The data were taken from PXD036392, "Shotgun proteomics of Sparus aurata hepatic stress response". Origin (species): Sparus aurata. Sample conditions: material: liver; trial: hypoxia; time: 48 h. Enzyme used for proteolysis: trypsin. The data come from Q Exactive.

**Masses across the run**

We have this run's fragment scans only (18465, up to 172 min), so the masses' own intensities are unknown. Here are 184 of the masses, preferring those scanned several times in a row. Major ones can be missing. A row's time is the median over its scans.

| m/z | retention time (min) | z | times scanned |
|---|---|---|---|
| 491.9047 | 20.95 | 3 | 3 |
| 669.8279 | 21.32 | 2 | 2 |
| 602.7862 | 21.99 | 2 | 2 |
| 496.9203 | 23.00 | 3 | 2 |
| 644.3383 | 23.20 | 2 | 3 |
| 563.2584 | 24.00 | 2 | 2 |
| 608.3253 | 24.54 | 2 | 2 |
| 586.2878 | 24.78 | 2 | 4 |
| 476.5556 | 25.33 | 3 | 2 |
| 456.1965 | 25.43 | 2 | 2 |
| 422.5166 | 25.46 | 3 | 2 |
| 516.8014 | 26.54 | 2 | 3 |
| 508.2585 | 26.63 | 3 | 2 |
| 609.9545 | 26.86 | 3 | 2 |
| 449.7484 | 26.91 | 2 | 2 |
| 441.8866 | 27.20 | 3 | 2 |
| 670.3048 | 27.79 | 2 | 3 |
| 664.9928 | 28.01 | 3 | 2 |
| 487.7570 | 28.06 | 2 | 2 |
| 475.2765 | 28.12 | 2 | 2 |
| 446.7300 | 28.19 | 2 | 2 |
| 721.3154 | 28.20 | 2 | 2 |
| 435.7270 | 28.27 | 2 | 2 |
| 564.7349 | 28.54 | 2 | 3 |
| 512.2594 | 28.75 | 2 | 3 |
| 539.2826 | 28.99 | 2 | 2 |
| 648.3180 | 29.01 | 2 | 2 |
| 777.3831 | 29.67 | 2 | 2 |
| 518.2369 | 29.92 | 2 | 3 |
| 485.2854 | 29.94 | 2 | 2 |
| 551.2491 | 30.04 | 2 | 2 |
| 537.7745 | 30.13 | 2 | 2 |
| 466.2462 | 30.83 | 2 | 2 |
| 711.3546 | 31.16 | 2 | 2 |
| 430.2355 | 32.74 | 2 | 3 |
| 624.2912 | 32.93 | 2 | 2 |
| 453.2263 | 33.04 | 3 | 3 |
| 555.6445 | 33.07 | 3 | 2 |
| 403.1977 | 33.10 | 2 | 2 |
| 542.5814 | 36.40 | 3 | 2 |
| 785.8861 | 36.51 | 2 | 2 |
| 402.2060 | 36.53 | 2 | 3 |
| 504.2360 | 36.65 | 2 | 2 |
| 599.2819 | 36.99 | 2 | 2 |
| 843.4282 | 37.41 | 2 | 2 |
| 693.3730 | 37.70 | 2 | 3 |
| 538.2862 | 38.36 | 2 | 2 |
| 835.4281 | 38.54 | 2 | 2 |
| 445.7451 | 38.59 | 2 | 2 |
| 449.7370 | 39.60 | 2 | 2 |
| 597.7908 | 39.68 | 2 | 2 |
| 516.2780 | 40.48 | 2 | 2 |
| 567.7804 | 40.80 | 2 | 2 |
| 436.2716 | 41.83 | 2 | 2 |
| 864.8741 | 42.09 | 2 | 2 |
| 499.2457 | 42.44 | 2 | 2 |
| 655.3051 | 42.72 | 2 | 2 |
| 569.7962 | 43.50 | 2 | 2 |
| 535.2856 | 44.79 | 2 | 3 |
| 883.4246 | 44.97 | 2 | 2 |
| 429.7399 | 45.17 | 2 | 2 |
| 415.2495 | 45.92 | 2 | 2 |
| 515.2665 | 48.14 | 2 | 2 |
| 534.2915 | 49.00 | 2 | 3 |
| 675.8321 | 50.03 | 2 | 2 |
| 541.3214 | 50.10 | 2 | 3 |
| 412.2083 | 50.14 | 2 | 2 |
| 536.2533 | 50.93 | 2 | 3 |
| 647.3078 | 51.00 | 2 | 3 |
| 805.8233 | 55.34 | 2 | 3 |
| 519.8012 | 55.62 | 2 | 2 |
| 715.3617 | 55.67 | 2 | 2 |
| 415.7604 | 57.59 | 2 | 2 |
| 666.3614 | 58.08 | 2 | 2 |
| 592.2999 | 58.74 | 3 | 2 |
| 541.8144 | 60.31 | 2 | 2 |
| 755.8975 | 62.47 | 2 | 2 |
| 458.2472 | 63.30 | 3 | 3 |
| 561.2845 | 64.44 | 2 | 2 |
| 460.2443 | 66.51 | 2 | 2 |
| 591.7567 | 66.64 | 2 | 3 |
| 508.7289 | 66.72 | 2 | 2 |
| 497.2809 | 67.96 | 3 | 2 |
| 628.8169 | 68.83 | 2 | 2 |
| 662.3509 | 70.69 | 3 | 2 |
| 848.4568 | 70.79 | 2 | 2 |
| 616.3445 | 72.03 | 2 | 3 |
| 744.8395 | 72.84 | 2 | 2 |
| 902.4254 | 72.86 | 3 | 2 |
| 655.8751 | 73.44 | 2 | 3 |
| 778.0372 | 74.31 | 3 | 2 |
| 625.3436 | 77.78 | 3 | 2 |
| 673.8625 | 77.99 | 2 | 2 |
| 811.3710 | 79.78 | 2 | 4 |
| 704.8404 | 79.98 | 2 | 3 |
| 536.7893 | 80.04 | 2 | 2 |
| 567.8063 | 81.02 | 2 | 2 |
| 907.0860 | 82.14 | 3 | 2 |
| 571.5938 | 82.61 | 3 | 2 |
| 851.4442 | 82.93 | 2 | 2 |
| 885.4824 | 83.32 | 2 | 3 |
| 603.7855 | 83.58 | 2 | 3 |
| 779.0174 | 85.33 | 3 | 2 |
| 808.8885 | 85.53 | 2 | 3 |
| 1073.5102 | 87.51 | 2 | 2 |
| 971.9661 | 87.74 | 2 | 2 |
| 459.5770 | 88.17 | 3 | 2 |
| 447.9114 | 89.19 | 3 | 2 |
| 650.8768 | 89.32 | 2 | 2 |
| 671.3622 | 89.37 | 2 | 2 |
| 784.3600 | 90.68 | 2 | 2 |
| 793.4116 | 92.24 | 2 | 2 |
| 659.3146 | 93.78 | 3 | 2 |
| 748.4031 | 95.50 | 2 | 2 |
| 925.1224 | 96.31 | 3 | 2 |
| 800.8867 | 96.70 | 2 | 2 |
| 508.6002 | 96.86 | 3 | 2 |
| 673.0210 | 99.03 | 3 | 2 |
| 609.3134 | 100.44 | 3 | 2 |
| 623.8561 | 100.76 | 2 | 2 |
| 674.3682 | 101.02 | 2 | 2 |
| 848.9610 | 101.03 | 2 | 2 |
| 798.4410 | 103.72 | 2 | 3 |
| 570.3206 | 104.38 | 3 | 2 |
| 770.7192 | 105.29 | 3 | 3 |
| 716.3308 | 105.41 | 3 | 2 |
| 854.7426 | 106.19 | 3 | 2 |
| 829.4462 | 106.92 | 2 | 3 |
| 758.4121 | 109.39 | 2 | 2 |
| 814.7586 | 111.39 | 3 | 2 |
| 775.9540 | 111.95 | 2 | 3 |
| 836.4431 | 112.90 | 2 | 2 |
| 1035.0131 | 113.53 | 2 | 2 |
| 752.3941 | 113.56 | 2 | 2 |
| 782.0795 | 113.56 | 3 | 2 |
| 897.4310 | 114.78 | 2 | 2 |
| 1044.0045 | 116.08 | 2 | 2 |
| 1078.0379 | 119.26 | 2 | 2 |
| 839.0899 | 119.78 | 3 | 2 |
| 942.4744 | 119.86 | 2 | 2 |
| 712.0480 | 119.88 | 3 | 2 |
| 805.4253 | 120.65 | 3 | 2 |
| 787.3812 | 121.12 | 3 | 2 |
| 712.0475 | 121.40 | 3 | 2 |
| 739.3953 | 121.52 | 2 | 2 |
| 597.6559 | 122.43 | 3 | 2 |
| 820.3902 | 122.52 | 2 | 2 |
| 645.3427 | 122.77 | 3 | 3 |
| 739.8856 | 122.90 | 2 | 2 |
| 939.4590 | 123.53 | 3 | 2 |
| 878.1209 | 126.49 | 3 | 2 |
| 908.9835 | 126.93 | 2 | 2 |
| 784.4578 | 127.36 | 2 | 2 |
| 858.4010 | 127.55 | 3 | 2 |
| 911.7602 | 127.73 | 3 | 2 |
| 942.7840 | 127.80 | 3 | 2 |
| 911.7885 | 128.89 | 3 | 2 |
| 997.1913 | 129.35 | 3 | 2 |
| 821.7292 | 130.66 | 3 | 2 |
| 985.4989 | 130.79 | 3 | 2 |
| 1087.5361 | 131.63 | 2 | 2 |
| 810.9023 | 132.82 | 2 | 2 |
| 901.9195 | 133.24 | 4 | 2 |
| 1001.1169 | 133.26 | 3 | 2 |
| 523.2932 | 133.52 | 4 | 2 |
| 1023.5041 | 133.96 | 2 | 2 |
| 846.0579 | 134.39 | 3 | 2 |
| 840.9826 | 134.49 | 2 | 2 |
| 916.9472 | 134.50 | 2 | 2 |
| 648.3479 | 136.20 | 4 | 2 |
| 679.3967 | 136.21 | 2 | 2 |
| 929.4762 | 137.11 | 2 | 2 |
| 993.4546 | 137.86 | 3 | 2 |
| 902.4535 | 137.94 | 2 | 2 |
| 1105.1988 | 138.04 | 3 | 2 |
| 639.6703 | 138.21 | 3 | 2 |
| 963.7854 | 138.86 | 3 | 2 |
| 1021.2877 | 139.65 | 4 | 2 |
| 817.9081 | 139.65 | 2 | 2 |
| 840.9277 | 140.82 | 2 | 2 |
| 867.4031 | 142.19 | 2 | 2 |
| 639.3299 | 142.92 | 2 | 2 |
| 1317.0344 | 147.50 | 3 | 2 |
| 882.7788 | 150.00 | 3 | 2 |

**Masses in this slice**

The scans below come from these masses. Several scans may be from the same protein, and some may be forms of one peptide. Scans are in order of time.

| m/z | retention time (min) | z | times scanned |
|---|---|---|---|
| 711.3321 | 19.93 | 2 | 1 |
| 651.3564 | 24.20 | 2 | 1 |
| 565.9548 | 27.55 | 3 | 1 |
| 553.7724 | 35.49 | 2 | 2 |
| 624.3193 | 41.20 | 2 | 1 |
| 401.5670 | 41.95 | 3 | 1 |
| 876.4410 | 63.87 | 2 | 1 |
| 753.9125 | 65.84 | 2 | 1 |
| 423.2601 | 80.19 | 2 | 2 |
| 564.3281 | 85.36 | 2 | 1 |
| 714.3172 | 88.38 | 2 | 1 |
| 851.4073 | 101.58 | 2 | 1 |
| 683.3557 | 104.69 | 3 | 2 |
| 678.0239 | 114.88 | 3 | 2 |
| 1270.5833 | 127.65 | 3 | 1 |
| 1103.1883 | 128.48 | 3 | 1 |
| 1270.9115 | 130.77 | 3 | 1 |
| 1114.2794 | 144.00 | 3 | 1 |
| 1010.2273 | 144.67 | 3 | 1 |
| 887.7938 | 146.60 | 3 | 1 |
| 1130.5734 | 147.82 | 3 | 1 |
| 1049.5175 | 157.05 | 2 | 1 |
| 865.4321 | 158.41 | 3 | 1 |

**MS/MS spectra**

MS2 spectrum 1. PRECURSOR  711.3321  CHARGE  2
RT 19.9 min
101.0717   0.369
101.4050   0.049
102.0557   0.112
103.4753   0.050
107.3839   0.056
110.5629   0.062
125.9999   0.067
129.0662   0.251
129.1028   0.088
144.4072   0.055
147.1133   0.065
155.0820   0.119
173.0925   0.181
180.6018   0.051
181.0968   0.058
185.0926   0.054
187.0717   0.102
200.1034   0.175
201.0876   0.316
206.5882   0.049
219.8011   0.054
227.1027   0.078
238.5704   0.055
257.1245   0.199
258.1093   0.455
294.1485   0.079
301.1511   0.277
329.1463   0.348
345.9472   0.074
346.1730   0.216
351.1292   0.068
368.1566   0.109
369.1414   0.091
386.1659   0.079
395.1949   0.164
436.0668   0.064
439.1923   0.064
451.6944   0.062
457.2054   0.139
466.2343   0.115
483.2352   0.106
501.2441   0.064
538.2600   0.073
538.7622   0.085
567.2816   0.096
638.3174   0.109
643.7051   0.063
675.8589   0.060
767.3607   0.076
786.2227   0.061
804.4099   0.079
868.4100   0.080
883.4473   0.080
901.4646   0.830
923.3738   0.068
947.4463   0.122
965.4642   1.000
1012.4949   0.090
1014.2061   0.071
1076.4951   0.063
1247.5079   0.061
Candidate: AEGAQPTEATATM(+15.99)K
ID confidence: almost certain
Fragment assignments: 965.4642 [y9], 901.4646 [y9-CH4SO], 258.1093 [b3], 101.0717 [imm Q], 329.1463 [b4], 201.0876 [b2], 301.1511 [a4], 129.0662 [int GA], 257.1245 [int GAQ], 173.0925 [a2], 200.1034 [int AQ], 395.1949 [y3], 457.2054 [b5], 947.4463 [y9-H2O], 466.2343 [y4], 102.0557 [imm E], 638.3174 [y6], 483.2352 [y9^2], 187.0717 [int EG], 567.2816 [y5], 129.1028 [y1-H2O], 538.7622 [y10-H2O^2 M+1], 868.4100 [y8], 386.1659 [int EGAQ], 294.1485 [y2], 804.4099 [y8-CH4SO], 767.3607 [y7], 538.2600 [y10-H2O^2], 147.1133 [y1], 439.1923 [b5-H2O], 1076.4951 [y10-NH3]

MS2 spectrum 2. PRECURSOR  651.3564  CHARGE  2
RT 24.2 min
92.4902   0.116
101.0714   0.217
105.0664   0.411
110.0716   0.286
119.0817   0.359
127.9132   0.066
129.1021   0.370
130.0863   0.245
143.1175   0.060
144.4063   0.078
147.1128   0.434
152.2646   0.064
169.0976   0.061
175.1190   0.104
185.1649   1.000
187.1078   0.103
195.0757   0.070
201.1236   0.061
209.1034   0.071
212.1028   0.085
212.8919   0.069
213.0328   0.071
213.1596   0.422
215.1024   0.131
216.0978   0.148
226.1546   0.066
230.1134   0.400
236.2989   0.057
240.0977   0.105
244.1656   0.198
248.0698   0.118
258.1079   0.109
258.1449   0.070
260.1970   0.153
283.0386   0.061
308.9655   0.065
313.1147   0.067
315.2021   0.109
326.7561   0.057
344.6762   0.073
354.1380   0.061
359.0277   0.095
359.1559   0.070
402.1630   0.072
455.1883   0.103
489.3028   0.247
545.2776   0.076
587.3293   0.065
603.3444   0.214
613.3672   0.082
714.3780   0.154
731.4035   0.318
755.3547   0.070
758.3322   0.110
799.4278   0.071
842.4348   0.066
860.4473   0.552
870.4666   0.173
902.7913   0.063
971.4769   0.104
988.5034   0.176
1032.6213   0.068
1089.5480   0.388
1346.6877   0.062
Candidate: LVTQEQNTQIK
ID confidence: almost certain
Fragment assignments: 185.1649 [a2], 860.4473 [y7], 147.1128 [y1], 213.1596 [b2], 230.1134 [int TQ], 1089.5480 [y9], 129.1021 [y1-H2O], 731.4035 [y6], 489.3028 [y4], 130.0863 [y1-NH3], 101.0714 [imm Q], 603.3444 [y5], 988.5034 [y8], 714.3780 [y6-NH3], 260.1970 [y2], 216.0978 [int NT], 258.1079 [int QE], 240.0977 [int QE-H2O], 971.4769 [y8-NH3], 212.1028 [int TQ-H2O], 545.2776 [y9^2], 359.1559 [int TQE], 842.4348 [y7-H2O], 201.1236 [int VT]
Further peaks fit a co-eluting peptide: VDSQADAAQVAPK (2+, m/z 650.33): 215.1024 [b2], 244.1656 [y2], 315.2021 [y3], 613.3672 [y6], 758.3322 [b8], 799.4278 [y8], 870.4666 [y9]

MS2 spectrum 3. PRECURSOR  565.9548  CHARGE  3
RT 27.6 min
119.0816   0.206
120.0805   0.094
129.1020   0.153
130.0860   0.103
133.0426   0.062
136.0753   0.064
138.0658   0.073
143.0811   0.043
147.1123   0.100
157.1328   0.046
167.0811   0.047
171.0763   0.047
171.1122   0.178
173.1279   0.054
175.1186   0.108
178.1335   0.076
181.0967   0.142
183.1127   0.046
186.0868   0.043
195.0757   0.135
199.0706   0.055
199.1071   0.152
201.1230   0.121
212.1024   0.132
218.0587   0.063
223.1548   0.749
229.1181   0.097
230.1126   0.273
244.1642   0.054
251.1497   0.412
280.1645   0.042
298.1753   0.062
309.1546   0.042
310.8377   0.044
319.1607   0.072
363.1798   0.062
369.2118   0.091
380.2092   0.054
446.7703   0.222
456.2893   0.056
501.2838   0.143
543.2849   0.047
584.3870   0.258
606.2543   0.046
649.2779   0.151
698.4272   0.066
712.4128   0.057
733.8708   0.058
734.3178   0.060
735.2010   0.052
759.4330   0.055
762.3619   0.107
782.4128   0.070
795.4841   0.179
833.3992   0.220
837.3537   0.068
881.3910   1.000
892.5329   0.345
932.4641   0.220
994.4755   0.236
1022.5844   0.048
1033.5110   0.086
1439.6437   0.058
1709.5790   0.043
Candidate: TQVEGC(+57.02)EPPNPAIRK
ID confidence: highly likely
Fragment assignments: 892.5329 [y8], 230.1126 [b2], 584.3870 [y5], 446.7703 [y8^2], 795.4841 [y7], 129.1020 [y1-H2O], 212.1024 [b2-H2O], 130.0860 [y1-NH3], 147.1123 [y1], 698.4272 [y6], 133.0426 [imm C(cam)], 733.8708 [y13^2], 309.1546 [int PPN]

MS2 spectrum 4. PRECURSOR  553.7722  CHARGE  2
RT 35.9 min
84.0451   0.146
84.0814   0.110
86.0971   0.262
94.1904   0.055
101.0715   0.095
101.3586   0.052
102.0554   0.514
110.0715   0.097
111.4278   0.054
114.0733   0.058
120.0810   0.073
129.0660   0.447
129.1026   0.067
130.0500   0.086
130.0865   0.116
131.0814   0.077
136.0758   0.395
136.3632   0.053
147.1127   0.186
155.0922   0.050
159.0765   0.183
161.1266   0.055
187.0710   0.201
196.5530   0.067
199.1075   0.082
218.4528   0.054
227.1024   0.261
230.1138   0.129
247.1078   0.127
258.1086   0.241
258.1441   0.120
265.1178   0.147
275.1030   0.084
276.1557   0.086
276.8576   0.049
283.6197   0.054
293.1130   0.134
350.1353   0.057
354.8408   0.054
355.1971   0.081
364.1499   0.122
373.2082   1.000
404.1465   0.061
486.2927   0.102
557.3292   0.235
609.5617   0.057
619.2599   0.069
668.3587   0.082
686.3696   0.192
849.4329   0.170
Candidate: AGEYEALPEK
ID confidence: almost certain
Fragment assignments: 373.2082 [y3], 102.0554 [imm E], 129.0660 [b2], 136.0758 [imm Y], 86.0971 [imm L/I], 227.1024 [int PE], 258.1086 [b3], 557.3292 [y5], 187.0710 [int GE], 686.3696 [y6], 147.1127 [y1], 159.0765 [int GE-CO], 849.4329 [y7], 265.1178 [int EY-CO], 84.0451 [imm E-H2O], 293.1130 [int EY], 230.1138 [a3], 364.1499 [int YEA], 258.1441 [y2-H2O], 130.0865 [y1-NH3], 84.0814 [imm K-NH3], 486.2927 [y4], 101.0715 [a2], 276.1557 [y2], 275.1030 [int EY-H2O], 199.1075 [int PE-CO], 668.3587 [y6-H2O], 355.1971 [y3-H2O], 129.1026 [y1-H2O], 350.1353 [int GEY]

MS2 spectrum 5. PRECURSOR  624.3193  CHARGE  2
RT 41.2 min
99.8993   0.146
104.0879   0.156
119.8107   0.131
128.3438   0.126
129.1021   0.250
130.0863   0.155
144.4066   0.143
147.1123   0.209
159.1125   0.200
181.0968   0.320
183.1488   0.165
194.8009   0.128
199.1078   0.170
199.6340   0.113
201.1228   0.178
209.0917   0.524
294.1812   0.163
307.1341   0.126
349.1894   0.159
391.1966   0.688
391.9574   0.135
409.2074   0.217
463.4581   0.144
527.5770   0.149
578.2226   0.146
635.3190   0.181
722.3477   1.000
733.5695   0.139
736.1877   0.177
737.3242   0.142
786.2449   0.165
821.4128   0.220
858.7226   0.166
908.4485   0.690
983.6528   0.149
Candidate: EPISVSSAQMAK
ID confidence: almost certain
Fragment assignments: 722.3477 [y7], 908.4485 [y9], 209.0917 [b2-H2O], 129.1021 [y1-H2O], 821.4128 [y8], 409.2074 [b4-H2O], 147.1123 [y1], 635.3190 [y6], 201.1228 [y2-NH3], 199.1078 [a2], 349.1894 [y3], 130.0863 [y1-NH3]

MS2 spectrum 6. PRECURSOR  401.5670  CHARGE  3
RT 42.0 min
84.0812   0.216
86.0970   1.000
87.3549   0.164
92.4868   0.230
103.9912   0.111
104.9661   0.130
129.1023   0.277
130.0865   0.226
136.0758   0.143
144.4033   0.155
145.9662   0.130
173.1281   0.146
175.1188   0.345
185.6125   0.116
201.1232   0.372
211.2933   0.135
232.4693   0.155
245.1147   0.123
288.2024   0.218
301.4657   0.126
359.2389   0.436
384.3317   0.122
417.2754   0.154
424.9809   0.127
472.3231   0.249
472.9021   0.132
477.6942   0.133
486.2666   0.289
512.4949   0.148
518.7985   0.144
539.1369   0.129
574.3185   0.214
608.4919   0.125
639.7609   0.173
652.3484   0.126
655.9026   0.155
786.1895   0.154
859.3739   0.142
Candidate: SRLEASSLALR
ID confidence: almost certain
Fragment assignments: 86.0970 [imm L/I], 359.2389 [y3], 175.1188 [y1], 486.2666 [b4], 472.3231 [y4], 288.2024 [y2]

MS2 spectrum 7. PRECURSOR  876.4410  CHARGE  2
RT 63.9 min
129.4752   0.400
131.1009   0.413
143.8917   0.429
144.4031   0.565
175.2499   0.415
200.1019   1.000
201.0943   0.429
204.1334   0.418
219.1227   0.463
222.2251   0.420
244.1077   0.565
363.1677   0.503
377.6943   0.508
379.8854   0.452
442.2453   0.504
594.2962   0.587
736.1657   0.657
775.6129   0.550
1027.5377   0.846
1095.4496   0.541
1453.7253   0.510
Candidate: AQVTGHMGPDQLDAALK
ID confidence: highly likely
Fragment assignments: 200.1019 [b2], 1027.5377 [y10], 594.2962 [b6], 1453.7253 [y14]

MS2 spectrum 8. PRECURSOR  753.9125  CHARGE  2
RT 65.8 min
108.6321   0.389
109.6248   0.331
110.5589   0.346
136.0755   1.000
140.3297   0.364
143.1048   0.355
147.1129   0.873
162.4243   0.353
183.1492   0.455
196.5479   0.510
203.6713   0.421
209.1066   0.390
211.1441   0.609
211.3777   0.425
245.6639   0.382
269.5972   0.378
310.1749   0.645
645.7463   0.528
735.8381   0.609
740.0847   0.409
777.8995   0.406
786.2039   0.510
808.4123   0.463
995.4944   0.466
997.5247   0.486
Candidate: ELIREEGVASLYK
ID confidence: highly likely
Fragment assignments: 136.0755 [imm Y], 147.1129 [y1], 310.1749 [y2], 997.5247 [b9], 995.4944 [y9]

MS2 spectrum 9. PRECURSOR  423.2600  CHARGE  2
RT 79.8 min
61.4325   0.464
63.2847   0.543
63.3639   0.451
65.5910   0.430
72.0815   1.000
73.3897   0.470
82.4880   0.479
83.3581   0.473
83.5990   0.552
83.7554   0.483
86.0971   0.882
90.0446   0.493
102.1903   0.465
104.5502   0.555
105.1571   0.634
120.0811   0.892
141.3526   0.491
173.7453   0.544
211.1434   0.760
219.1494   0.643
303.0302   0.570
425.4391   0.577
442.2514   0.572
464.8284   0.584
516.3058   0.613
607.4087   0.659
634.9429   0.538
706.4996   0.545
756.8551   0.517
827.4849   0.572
Candidate: LPIIDFK
ID confidence: less likely
Close rivals: LPLLDFK (less likely)
The I/L forms fit the peaks equally well.
Fragment assignments for the leading candidate: 120.0811 [imm F], 86.0971 [imm L/I], 211.1434 [b2]

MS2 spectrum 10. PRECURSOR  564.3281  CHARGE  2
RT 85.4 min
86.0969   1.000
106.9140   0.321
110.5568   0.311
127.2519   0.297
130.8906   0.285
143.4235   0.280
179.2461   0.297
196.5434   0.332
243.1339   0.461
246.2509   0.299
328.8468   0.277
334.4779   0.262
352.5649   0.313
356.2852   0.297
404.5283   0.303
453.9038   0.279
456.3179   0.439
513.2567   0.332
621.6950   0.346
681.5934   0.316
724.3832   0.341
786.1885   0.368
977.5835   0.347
Candidate: LEGMLQPLVK
ID confidence: about even
Fragment assignments: 86.0969 [imm L/I], 243.1339 [b2], 456.3179 [y4]

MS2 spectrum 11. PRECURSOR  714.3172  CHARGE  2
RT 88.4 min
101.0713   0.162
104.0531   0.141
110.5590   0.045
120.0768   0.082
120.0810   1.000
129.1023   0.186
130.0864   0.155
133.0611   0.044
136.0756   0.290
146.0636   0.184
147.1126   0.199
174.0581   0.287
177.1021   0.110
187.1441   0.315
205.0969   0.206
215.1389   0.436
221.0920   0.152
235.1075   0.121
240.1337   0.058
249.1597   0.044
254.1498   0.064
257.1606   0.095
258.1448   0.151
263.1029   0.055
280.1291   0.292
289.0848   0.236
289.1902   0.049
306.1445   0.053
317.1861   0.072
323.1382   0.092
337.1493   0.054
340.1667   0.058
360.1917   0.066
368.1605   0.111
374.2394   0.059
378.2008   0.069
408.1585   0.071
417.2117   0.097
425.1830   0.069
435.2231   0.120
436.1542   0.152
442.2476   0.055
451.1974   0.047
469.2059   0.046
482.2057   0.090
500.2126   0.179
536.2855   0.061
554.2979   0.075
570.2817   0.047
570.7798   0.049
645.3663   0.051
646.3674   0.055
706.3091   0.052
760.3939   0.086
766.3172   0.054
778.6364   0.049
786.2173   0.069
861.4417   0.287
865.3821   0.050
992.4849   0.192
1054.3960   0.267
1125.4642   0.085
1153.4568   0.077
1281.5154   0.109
Candidate: (+42.01)-MDFMTDRDVQK
ID confidence: almost certain
Fragment assignments: 120.0810 [imm F], 174.0581 [b1], 861.4417 [y7], 1054.3960 [b8], 289.0848 [b2], 147.1126 [y1], 992.4849 [y8], 129.1023 [y1-H2O], 146.0636 [a1], 101.0713 [imm Q], 130.0864 [y1-NH3], 436.1542 [b3], 258.1448 [y2-NH3], 104.0531 [imm M], 235.1075 [int DF-CO], 1281.5154 [b10], 257.1606 [y2-H2O], 760.3939 [y6], 1125.4642 [a9], 1153.4568 [b9], 408.1585 [a3], 374.2394 [y3], 263.1029 [int DF], 645.3663 [y5], 570.7798 [y9^2 M+1], 570.2817 [y9^2]

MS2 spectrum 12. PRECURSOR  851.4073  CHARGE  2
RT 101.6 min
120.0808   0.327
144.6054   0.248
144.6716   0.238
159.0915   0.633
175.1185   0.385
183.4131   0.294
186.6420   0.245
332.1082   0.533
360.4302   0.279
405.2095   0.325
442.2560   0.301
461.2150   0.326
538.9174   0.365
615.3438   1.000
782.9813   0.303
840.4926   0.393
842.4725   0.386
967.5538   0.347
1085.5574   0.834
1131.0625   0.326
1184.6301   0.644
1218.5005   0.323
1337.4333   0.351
Candidate: SEDWVDQNLPLTER
ID confidence: almost certain
Fragment assignments: 615.3438 [y5], 1085.5574 [y9], 1184.6301 [y10], 159.0915 [imm W], 332.1082 [b3], 842.4725 [y7], 175.1185 [y1], 405.2095 [y3]

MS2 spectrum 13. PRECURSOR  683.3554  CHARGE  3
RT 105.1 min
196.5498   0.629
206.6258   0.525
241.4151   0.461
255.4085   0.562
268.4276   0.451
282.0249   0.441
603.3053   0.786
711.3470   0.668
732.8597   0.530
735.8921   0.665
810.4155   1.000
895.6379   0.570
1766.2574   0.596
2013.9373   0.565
Candidate: LAEM(+15.99)LHVPVYLYGEAAQK
ID confidence: about even
Fragment assignments: 810.4155 [b7], 603.3053 [y6], 711.3470 [b6]

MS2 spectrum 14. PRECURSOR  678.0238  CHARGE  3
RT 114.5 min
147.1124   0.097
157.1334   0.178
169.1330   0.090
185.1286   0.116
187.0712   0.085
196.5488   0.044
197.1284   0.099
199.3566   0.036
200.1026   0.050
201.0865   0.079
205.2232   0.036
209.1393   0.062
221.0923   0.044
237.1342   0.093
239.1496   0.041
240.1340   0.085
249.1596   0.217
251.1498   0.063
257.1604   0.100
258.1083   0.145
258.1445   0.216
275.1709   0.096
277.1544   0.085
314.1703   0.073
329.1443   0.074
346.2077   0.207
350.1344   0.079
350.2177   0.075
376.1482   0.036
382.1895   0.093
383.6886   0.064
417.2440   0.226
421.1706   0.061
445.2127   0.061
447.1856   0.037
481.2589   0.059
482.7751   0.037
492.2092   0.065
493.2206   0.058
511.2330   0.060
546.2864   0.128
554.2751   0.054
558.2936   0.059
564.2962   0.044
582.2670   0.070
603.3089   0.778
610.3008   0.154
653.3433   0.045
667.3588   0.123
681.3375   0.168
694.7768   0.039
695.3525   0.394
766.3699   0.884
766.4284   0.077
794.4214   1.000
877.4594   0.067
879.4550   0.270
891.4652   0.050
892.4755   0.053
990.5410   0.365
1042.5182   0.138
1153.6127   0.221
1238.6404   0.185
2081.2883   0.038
Candidate: LAEMLHVPVYLYGEAAQK
ID confidence: almost certain
Fragment assignments: 794.4214 [b7], 766.3699 [y7], 603.3089 [y6], 695.3525 [b6], 990.5410 [b9], 879.4550 [y8], 417.2440 [y4], 1153.6127 [b10], 249.1596 [int YL-CO], 258.1445 [y2-NH3], 346.2077 [y3], 1238.6404 [y11], 157.1334 [a2], 258.1083 [int GEA], 1042.5182 [y9], 546.2864 [y5], 667.3588 [a6], 185.1286 [b2], 257.1604 [y2-H2O], 197.1284 [int VP], 147.1124 [y1], 275.1709 [y2], 382.1895 [int MLH], 237.1342 [int HV], 169.1330 [int VP-CO], 277.1544 [int YL], 187.0712 [int GE], 350.1344 [int YGE], 201.0865 [int AE], 766.4284 [a7], 350.2177 [int LHV], 329.1443 [int GEAA], 314.1703 [b3], 383.6886 [y7^2], 251.1498 [int LH], 209.1393 [int HV-CO], 445.2127 [b4], 421.1706 [int YGEA], 511.2330 [int EMLH], 481.2589 [int MLHV], 558.2936 [b5], 892.4755 [b8 M+1], 200.1026 [int AQ], 891.4652 [b8], 221.0923 [int YG]

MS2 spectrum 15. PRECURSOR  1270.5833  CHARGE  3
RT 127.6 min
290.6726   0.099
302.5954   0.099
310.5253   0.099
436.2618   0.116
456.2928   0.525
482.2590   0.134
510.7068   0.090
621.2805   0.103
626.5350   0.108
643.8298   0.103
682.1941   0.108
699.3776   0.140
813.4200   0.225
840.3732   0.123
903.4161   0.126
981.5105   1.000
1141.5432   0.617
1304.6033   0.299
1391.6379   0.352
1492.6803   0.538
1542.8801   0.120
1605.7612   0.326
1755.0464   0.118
Candidate: ELGLSEDNPGVYNGSWGGSGEVITSYC(+57.02)PANNEPIAR
ID confidence: highly likely
Fragment assignments: 981.5105 [y9], 1141.5432 [y10], 1492.6803 [y13], 456.2928 [y4], 1391.6379 [y12], 1605.7612 [y14], 1304.6033 [y11], 813.4200 [y7], 699.3776 [y6], 482.2590 [b5-H2O], 840.3732 [b8-H2O]

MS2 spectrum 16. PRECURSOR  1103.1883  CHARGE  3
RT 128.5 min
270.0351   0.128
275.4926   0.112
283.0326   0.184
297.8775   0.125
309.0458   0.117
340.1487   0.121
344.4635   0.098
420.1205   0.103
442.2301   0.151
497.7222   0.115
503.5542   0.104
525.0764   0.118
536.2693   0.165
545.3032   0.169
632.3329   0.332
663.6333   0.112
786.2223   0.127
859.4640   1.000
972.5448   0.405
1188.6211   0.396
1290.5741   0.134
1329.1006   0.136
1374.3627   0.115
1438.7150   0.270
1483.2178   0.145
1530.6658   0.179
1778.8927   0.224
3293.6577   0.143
Candidate: EVDPLVYNMSHEDPGSVSYSEIGGLSEQIR
ID confidence: about even
Fragment assignments: 859.4640 [y8], 972.5448 [y9], 1188.6211 [y11], 632.3329 [y5], 1438.7150 [y13], 1778.8927 [y17], 545.3032 [y4], 536.2693 [b5-H2O]

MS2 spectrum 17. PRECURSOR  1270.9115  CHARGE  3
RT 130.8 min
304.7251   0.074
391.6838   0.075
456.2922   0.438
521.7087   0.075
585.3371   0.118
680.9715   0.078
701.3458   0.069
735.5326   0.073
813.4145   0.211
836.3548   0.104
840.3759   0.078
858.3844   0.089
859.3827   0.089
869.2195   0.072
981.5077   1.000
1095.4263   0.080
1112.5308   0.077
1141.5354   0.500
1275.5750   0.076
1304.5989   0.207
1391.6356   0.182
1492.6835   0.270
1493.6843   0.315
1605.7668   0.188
Against scan 15, the neutral mass is about 0.98 Da heavier. The peaks in common include that scan's y4, y7, y9, y10, y11, y12, y13 and y14.
Candidate: ELGLSEDNPGVYN(+0.98)GSWGGSGEVITSYC(+57.02)PANNEPIAR
ID confidence: more likely than not
Fragment assignments: 981.5077 [y9], 1141.5354 [y10], 456.2922 [y4], 1493.6843 [y13 M+1], 1492.6835 [y13], 813.4145 [y7], 1304.5989 [y11], 1605.7668 [y14], 1391.6356 [y12], 585.3371 [y5], 859.3827 [b8 M+1], 858.3844 [b8], 840.3759 [b8-H2O]

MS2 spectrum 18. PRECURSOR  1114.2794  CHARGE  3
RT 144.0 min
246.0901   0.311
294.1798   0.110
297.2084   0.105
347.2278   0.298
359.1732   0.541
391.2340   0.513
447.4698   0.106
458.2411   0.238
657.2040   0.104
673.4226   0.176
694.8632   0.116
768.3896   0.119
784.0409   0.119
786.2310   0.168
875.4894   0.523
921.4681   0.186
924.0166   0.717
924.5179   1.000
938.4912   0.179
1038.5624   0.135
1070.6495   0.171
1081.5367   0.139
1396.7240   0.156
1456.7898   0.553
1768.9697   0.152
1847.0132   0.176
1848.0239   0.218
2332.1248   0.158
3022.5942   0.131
Candidate: MNIVPIINTNDAVVPPPVPSSDLQGVNVISIK
ID confidence: highly likely
Fragment assignments: 924.5179 [y18^2 M+1], 924.0166 [y18^2], 1456.7898 [y14], 359.1732 [b3], 875.4894 [y17^2], 391.2340 [int VPPP], 246.0901 [b2], 347.2278 [y3], 458.2411 [b4], 1848.0239 [y18 M+1], 673.4226 [y6], 1847.0132 [y18], 1070.6495 [y10], 294.1798 [int VPP]

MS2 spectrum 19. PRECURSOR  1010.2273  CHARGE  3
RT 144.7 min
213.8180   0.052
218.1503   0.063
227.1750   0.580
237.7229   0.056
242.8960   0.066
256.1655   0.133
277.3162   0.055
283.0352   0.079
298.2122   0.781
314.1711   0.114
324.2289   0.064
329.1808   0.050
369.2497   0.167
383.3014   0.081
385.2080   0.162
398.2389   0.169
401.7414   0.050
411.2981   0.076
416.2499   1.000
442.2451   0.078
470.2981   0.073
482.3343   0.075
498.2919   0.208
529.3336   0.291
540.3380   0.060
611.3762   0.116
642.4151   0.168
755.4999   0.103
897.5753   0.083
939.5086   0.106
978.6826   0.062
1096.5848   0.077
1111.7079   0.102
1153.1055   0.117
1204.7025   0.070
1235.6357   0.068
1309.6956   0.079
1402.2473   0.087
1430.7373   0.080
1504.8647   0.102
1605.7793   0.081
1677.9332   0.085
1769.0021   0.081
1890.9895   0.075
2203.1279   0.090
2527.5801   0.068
Candidate: IIAIAEINEALNSGDHQQTLAALLLPTAK
ID confidence: almost certain
Fragment assignments: 416.2499 [y4], 298.2122 [b3], 227.1750 [b2], 529.3336 [y5], 398.2389 [y4-H2O], 642.4151 [y6], 369.2497 [y7-H2O^2], 385.2080 [int AIAE], 256.1655 [y5-H2O^2], 1153.1055 [y22^2], 611.3762 [b6], 314.1711 [int IAE], 939.5086 [y18^2], 755.4999 [y7], 1111.7079 [y11], 1504.8647 [y14], 2203.1279 [b21], 897.5753 [y9], 383.3014 [a4], 1309.6956 [y25^2], 411.2981 [b4], 482.3343 [b5], 324.2289 [int LLP], 218.1503 [y2]

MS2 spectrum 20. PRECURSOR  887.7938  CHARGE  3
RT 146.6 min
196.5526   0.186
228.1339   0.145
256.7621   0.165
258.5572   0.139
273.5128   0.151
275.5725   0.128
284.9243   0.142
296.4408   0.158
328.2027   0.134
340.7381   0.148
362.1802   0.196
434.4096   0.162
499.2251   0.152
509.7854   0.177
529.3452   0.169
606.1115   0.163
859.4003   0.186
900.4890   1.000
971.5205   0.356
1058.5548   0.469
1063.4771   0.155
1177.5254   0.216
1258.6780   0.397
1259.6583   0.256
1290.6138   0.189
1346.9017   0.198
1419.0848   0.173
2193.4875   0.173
Candidate: GFGGAMTDAAAINILSLSAGAQDQLLR
ID confidence: highly likely
Fragment assignments: 900.4890 [y8], 1058.5548 [y10], 1258.6780 [y12], 971.5205 [y9], 1177.5254 [b13], 1290.6138 [b14], 529.3452 [y4], 1063.4771 [b12], 228.1339 [int IN]

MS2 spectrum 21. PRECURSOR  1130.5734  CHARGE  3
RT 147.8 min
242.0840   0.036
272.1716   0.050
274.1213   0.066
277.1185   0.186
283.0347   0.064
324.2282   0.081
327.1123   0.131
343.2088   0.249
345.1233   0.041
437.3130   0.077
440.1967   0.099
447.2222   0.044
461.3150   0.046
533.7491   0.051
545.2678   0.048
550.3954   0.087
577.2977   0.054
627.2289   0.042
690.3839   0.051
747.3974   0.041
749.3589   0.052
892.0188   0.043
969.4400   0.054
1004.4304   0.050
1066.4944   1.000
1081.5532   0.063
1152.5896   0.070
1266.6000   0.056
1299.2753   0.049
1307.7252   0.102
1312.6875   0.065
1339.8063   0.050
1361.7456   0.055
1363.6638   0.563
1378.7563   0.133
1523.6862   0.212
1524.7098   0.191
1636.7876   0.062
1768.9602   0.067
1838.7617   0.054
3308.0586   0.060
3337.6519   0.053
Candidate: ILPLLTENQDGLAFEVIC(+57.02)PSIPGYGFSDAPR
ID confidence: almost certain
Fragment assignments: 1066.4944 [y10], 1363.6638 [y13], 343.2088 [y3], 1523.6862 [y14], 277.1185 [int FE], 1378.7563 [b13], 327.1123 [int C(+57.02)PS-H2O], 1307.7252 [b12], 550.3954 [b5], 324.2282 [b3], 437.3130 [b4], 274.1213 [int IC(+57.02)], 1636.7876 [y15], 1266.6000 [y12], 1361.7456 [b13-NH3], 969.4400 [y9], 749.3589 [y7], 533.7491 [y10^2], 272.1716 [y2], 545.2678 [y5], 447.2222 [int AFEV], 345.1233 [int C(+57.02)PS]

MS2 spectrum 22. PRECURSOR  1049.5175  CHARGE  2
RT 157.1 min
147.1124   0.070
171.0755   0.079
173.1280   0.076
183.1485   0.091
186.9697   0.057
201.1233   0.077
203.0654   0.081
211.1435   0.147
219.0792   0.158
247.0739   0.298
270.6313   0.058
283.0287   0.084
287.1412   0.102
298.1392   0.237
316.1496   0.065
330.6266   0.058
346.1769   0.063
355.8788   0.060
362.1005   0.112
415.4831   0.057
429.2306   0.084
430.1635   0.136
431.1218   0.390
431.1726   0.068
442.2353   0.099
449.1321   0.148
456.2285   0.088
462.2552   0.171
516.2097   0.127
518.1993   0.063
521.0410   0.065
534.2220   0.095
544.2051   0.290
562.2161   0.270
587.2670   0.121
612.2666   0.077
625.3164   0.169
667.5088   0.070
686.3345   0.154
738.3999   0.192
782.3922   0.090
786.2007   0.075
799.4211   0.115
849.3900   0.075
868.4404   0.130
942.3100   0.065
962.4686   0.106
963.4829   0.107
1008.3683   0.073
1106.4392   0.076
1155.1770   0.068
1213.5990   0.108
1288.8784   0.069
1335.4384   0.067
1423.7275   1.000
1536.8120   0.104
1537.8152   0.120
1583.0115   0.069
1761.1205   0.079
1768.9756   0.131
Candidate: DMDSLLPLMNMVIYSIDK
ID confidence: almost certain
Fragment assignments: 1423.7275 [y12], 431.1218 [b4-H2O], 247.0739 [b2], 544.2051 [b5-H2O], 562.2161 [b5], 298.1392 [int DSL-H2O], 738.3999 [y6], 462.2552 [y4], 625.3164 [y5], 219.0792 [a2], 686.3345 [int PLMNMV], 449.1321 [b4], 211.1435 [int LP], 587.2670 [int PLMNM], 1537.8152 [y13 M+1], 362.1005 [b3], 1213.5990 [y10], 1536.8120 [y13], 534.2220 [a5], 183.1485 [int LP-CO], 456.2285 [int PLMN], 429.2306 [int DSLL], 203.0654 [int DS], 201.1233 [int SL], 173.1280 [int SL-CO], 147.1124 [y1], 316.1496 [int DSL]

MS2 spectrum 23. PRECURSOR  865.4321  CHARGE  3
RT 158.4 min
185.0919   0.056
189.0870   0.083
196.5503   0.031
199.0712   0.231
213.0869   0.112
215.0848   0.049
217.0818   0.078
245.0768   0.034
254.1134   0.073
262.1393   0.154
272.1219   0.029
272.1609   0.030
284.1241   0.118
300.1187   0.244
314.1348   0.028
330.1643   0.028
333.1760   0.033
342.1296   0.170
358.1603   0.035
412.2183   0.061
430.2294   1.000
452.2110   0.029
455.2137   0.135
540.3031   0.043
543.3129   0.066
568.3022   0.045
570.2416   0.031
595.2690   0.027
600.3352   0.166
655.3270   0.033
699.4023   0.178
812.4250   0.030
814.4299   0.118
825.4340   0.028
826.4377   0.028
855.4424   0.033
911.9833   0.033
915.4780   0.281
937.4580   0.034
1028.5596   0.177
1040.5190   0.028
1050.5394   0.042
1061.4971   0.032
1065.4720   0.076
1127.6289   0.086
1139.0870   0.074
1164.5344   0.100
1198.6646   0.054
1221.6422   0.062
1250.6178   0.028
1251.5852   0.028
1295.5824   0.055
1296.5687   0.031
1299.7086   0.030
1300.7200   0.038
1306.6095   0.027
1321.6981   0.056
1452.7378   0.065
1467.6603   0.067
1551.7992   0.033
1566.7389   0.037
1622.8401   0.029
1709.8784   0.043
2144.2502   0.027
Candidate: none found

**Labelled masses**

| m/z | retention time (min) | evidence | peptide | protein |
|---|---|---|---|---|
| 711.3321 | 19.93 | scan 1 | AEGAQPTEATATM(+15.99)K | pum2 |
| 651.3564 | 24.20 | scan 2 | LVTQEQNTQIK | pum2 |
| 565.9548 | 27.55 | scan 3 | TQVEGC(+57.02)EPPNPAIRK | GYS2 |
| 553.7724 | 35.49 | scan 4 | AGEYEALPEK | FTCD |
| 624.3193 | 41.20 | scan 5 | EPISVSSAQMAK | Carbonic anhydrase (A0A671WE83) |
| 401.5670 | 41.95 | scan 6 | SRLEASSLALR | IQGAP2 |
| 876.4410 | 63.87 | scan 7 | AQVTGHMGPDQLDAALK | MDH2 |
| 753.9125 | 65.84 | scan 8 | ELIREEGVASLYK | SLC25A20 |
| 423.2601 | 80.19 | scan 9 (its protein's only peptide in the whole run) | LPIIDFK (only a guess) | Zgc:112285 (A0A671XEX9), if the peptide is right (rests on one peptide) |
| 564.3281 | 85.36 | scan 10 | LEGMLQPLVK (uncertain) | ALAD, if the peptide is right |
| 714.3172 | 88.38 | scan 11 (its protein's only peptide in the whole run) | (+42.01)-MDFMTDRDVQK | PHYHD1 (rests on one peptide) |
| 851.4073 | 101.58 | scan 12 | SEDWVDQNLPLTER | plin3 |
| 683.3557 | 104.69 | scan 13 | LAEM(+15.99)LHVPVYLYGEAAQK (uncertain) | FTCD, if the peptide is right |
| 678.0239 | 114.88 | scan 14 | LAEMLHVPVYLYGEAAQK | FTCD |
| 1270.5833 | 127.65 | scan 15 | ELGLSEDNPGVYNGSWGGSGEVITSYC(+57.02)PANNEPIAR | ALDH7A1 |
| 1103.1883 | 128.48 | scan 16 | EVDPLVYNMSHEDPGSVSYSEIGGLSEQIR (uncertain) | PSMC6, if the peptide is right |
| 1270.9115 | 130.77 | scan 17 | ELGLSEDNPGVYN(+0.98)GSWGGSGEVITSYC(+57.02)PANNEPIAR (uncertain) | ALDH7A1, if the peptide is right |
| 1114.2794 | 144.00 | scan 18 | MNIVPIINTNDAVVPPPVPSSDLQGVNVISIK | ALDH18A1 |
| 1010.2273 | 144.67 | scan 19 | IIAIAEINEALNSGDHQQTLAALLLPTAK | IQGAP2 |
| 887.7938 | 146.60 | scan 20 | GFGGAMTDAAAINILSLSAGAQDQLLR | GBA1 |
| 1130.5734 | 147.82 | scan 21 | ILPLLTENQDGLAFEVIC(+57.02)PSIPGYGFSDAPR | Epoxide hydrolase 1 (A0A671YVR0) |
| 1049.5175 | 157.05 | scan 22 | DMDSLLPLMNMVIYSIDK | CCDC47 |
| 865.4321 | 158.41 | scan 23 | not assigned | - |

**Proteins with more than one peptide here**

- Scans 1 and 2: 2 peptides of Vitellogenin domain-containing protein (pum2, A0A671W5P2). These scans cover residues 565-575 and 1007-1020 of its 3065 residues.
- Scans 4 and 14: 2 peptides of Formimidoyltransferase-cyclodeaminase (FTCD, A0A671YZ77). These scans cover residues 115-132 and 143-152 of its 539 residues. Scan 13 may belong here too.
- Scans 6 and 19: 2 peptides of IQ motif containing GTPase activating protein 2 (IQGAP2, A0A671TM12). These scans cover residues 548-576 and 1131-1141 of its 1662 residues.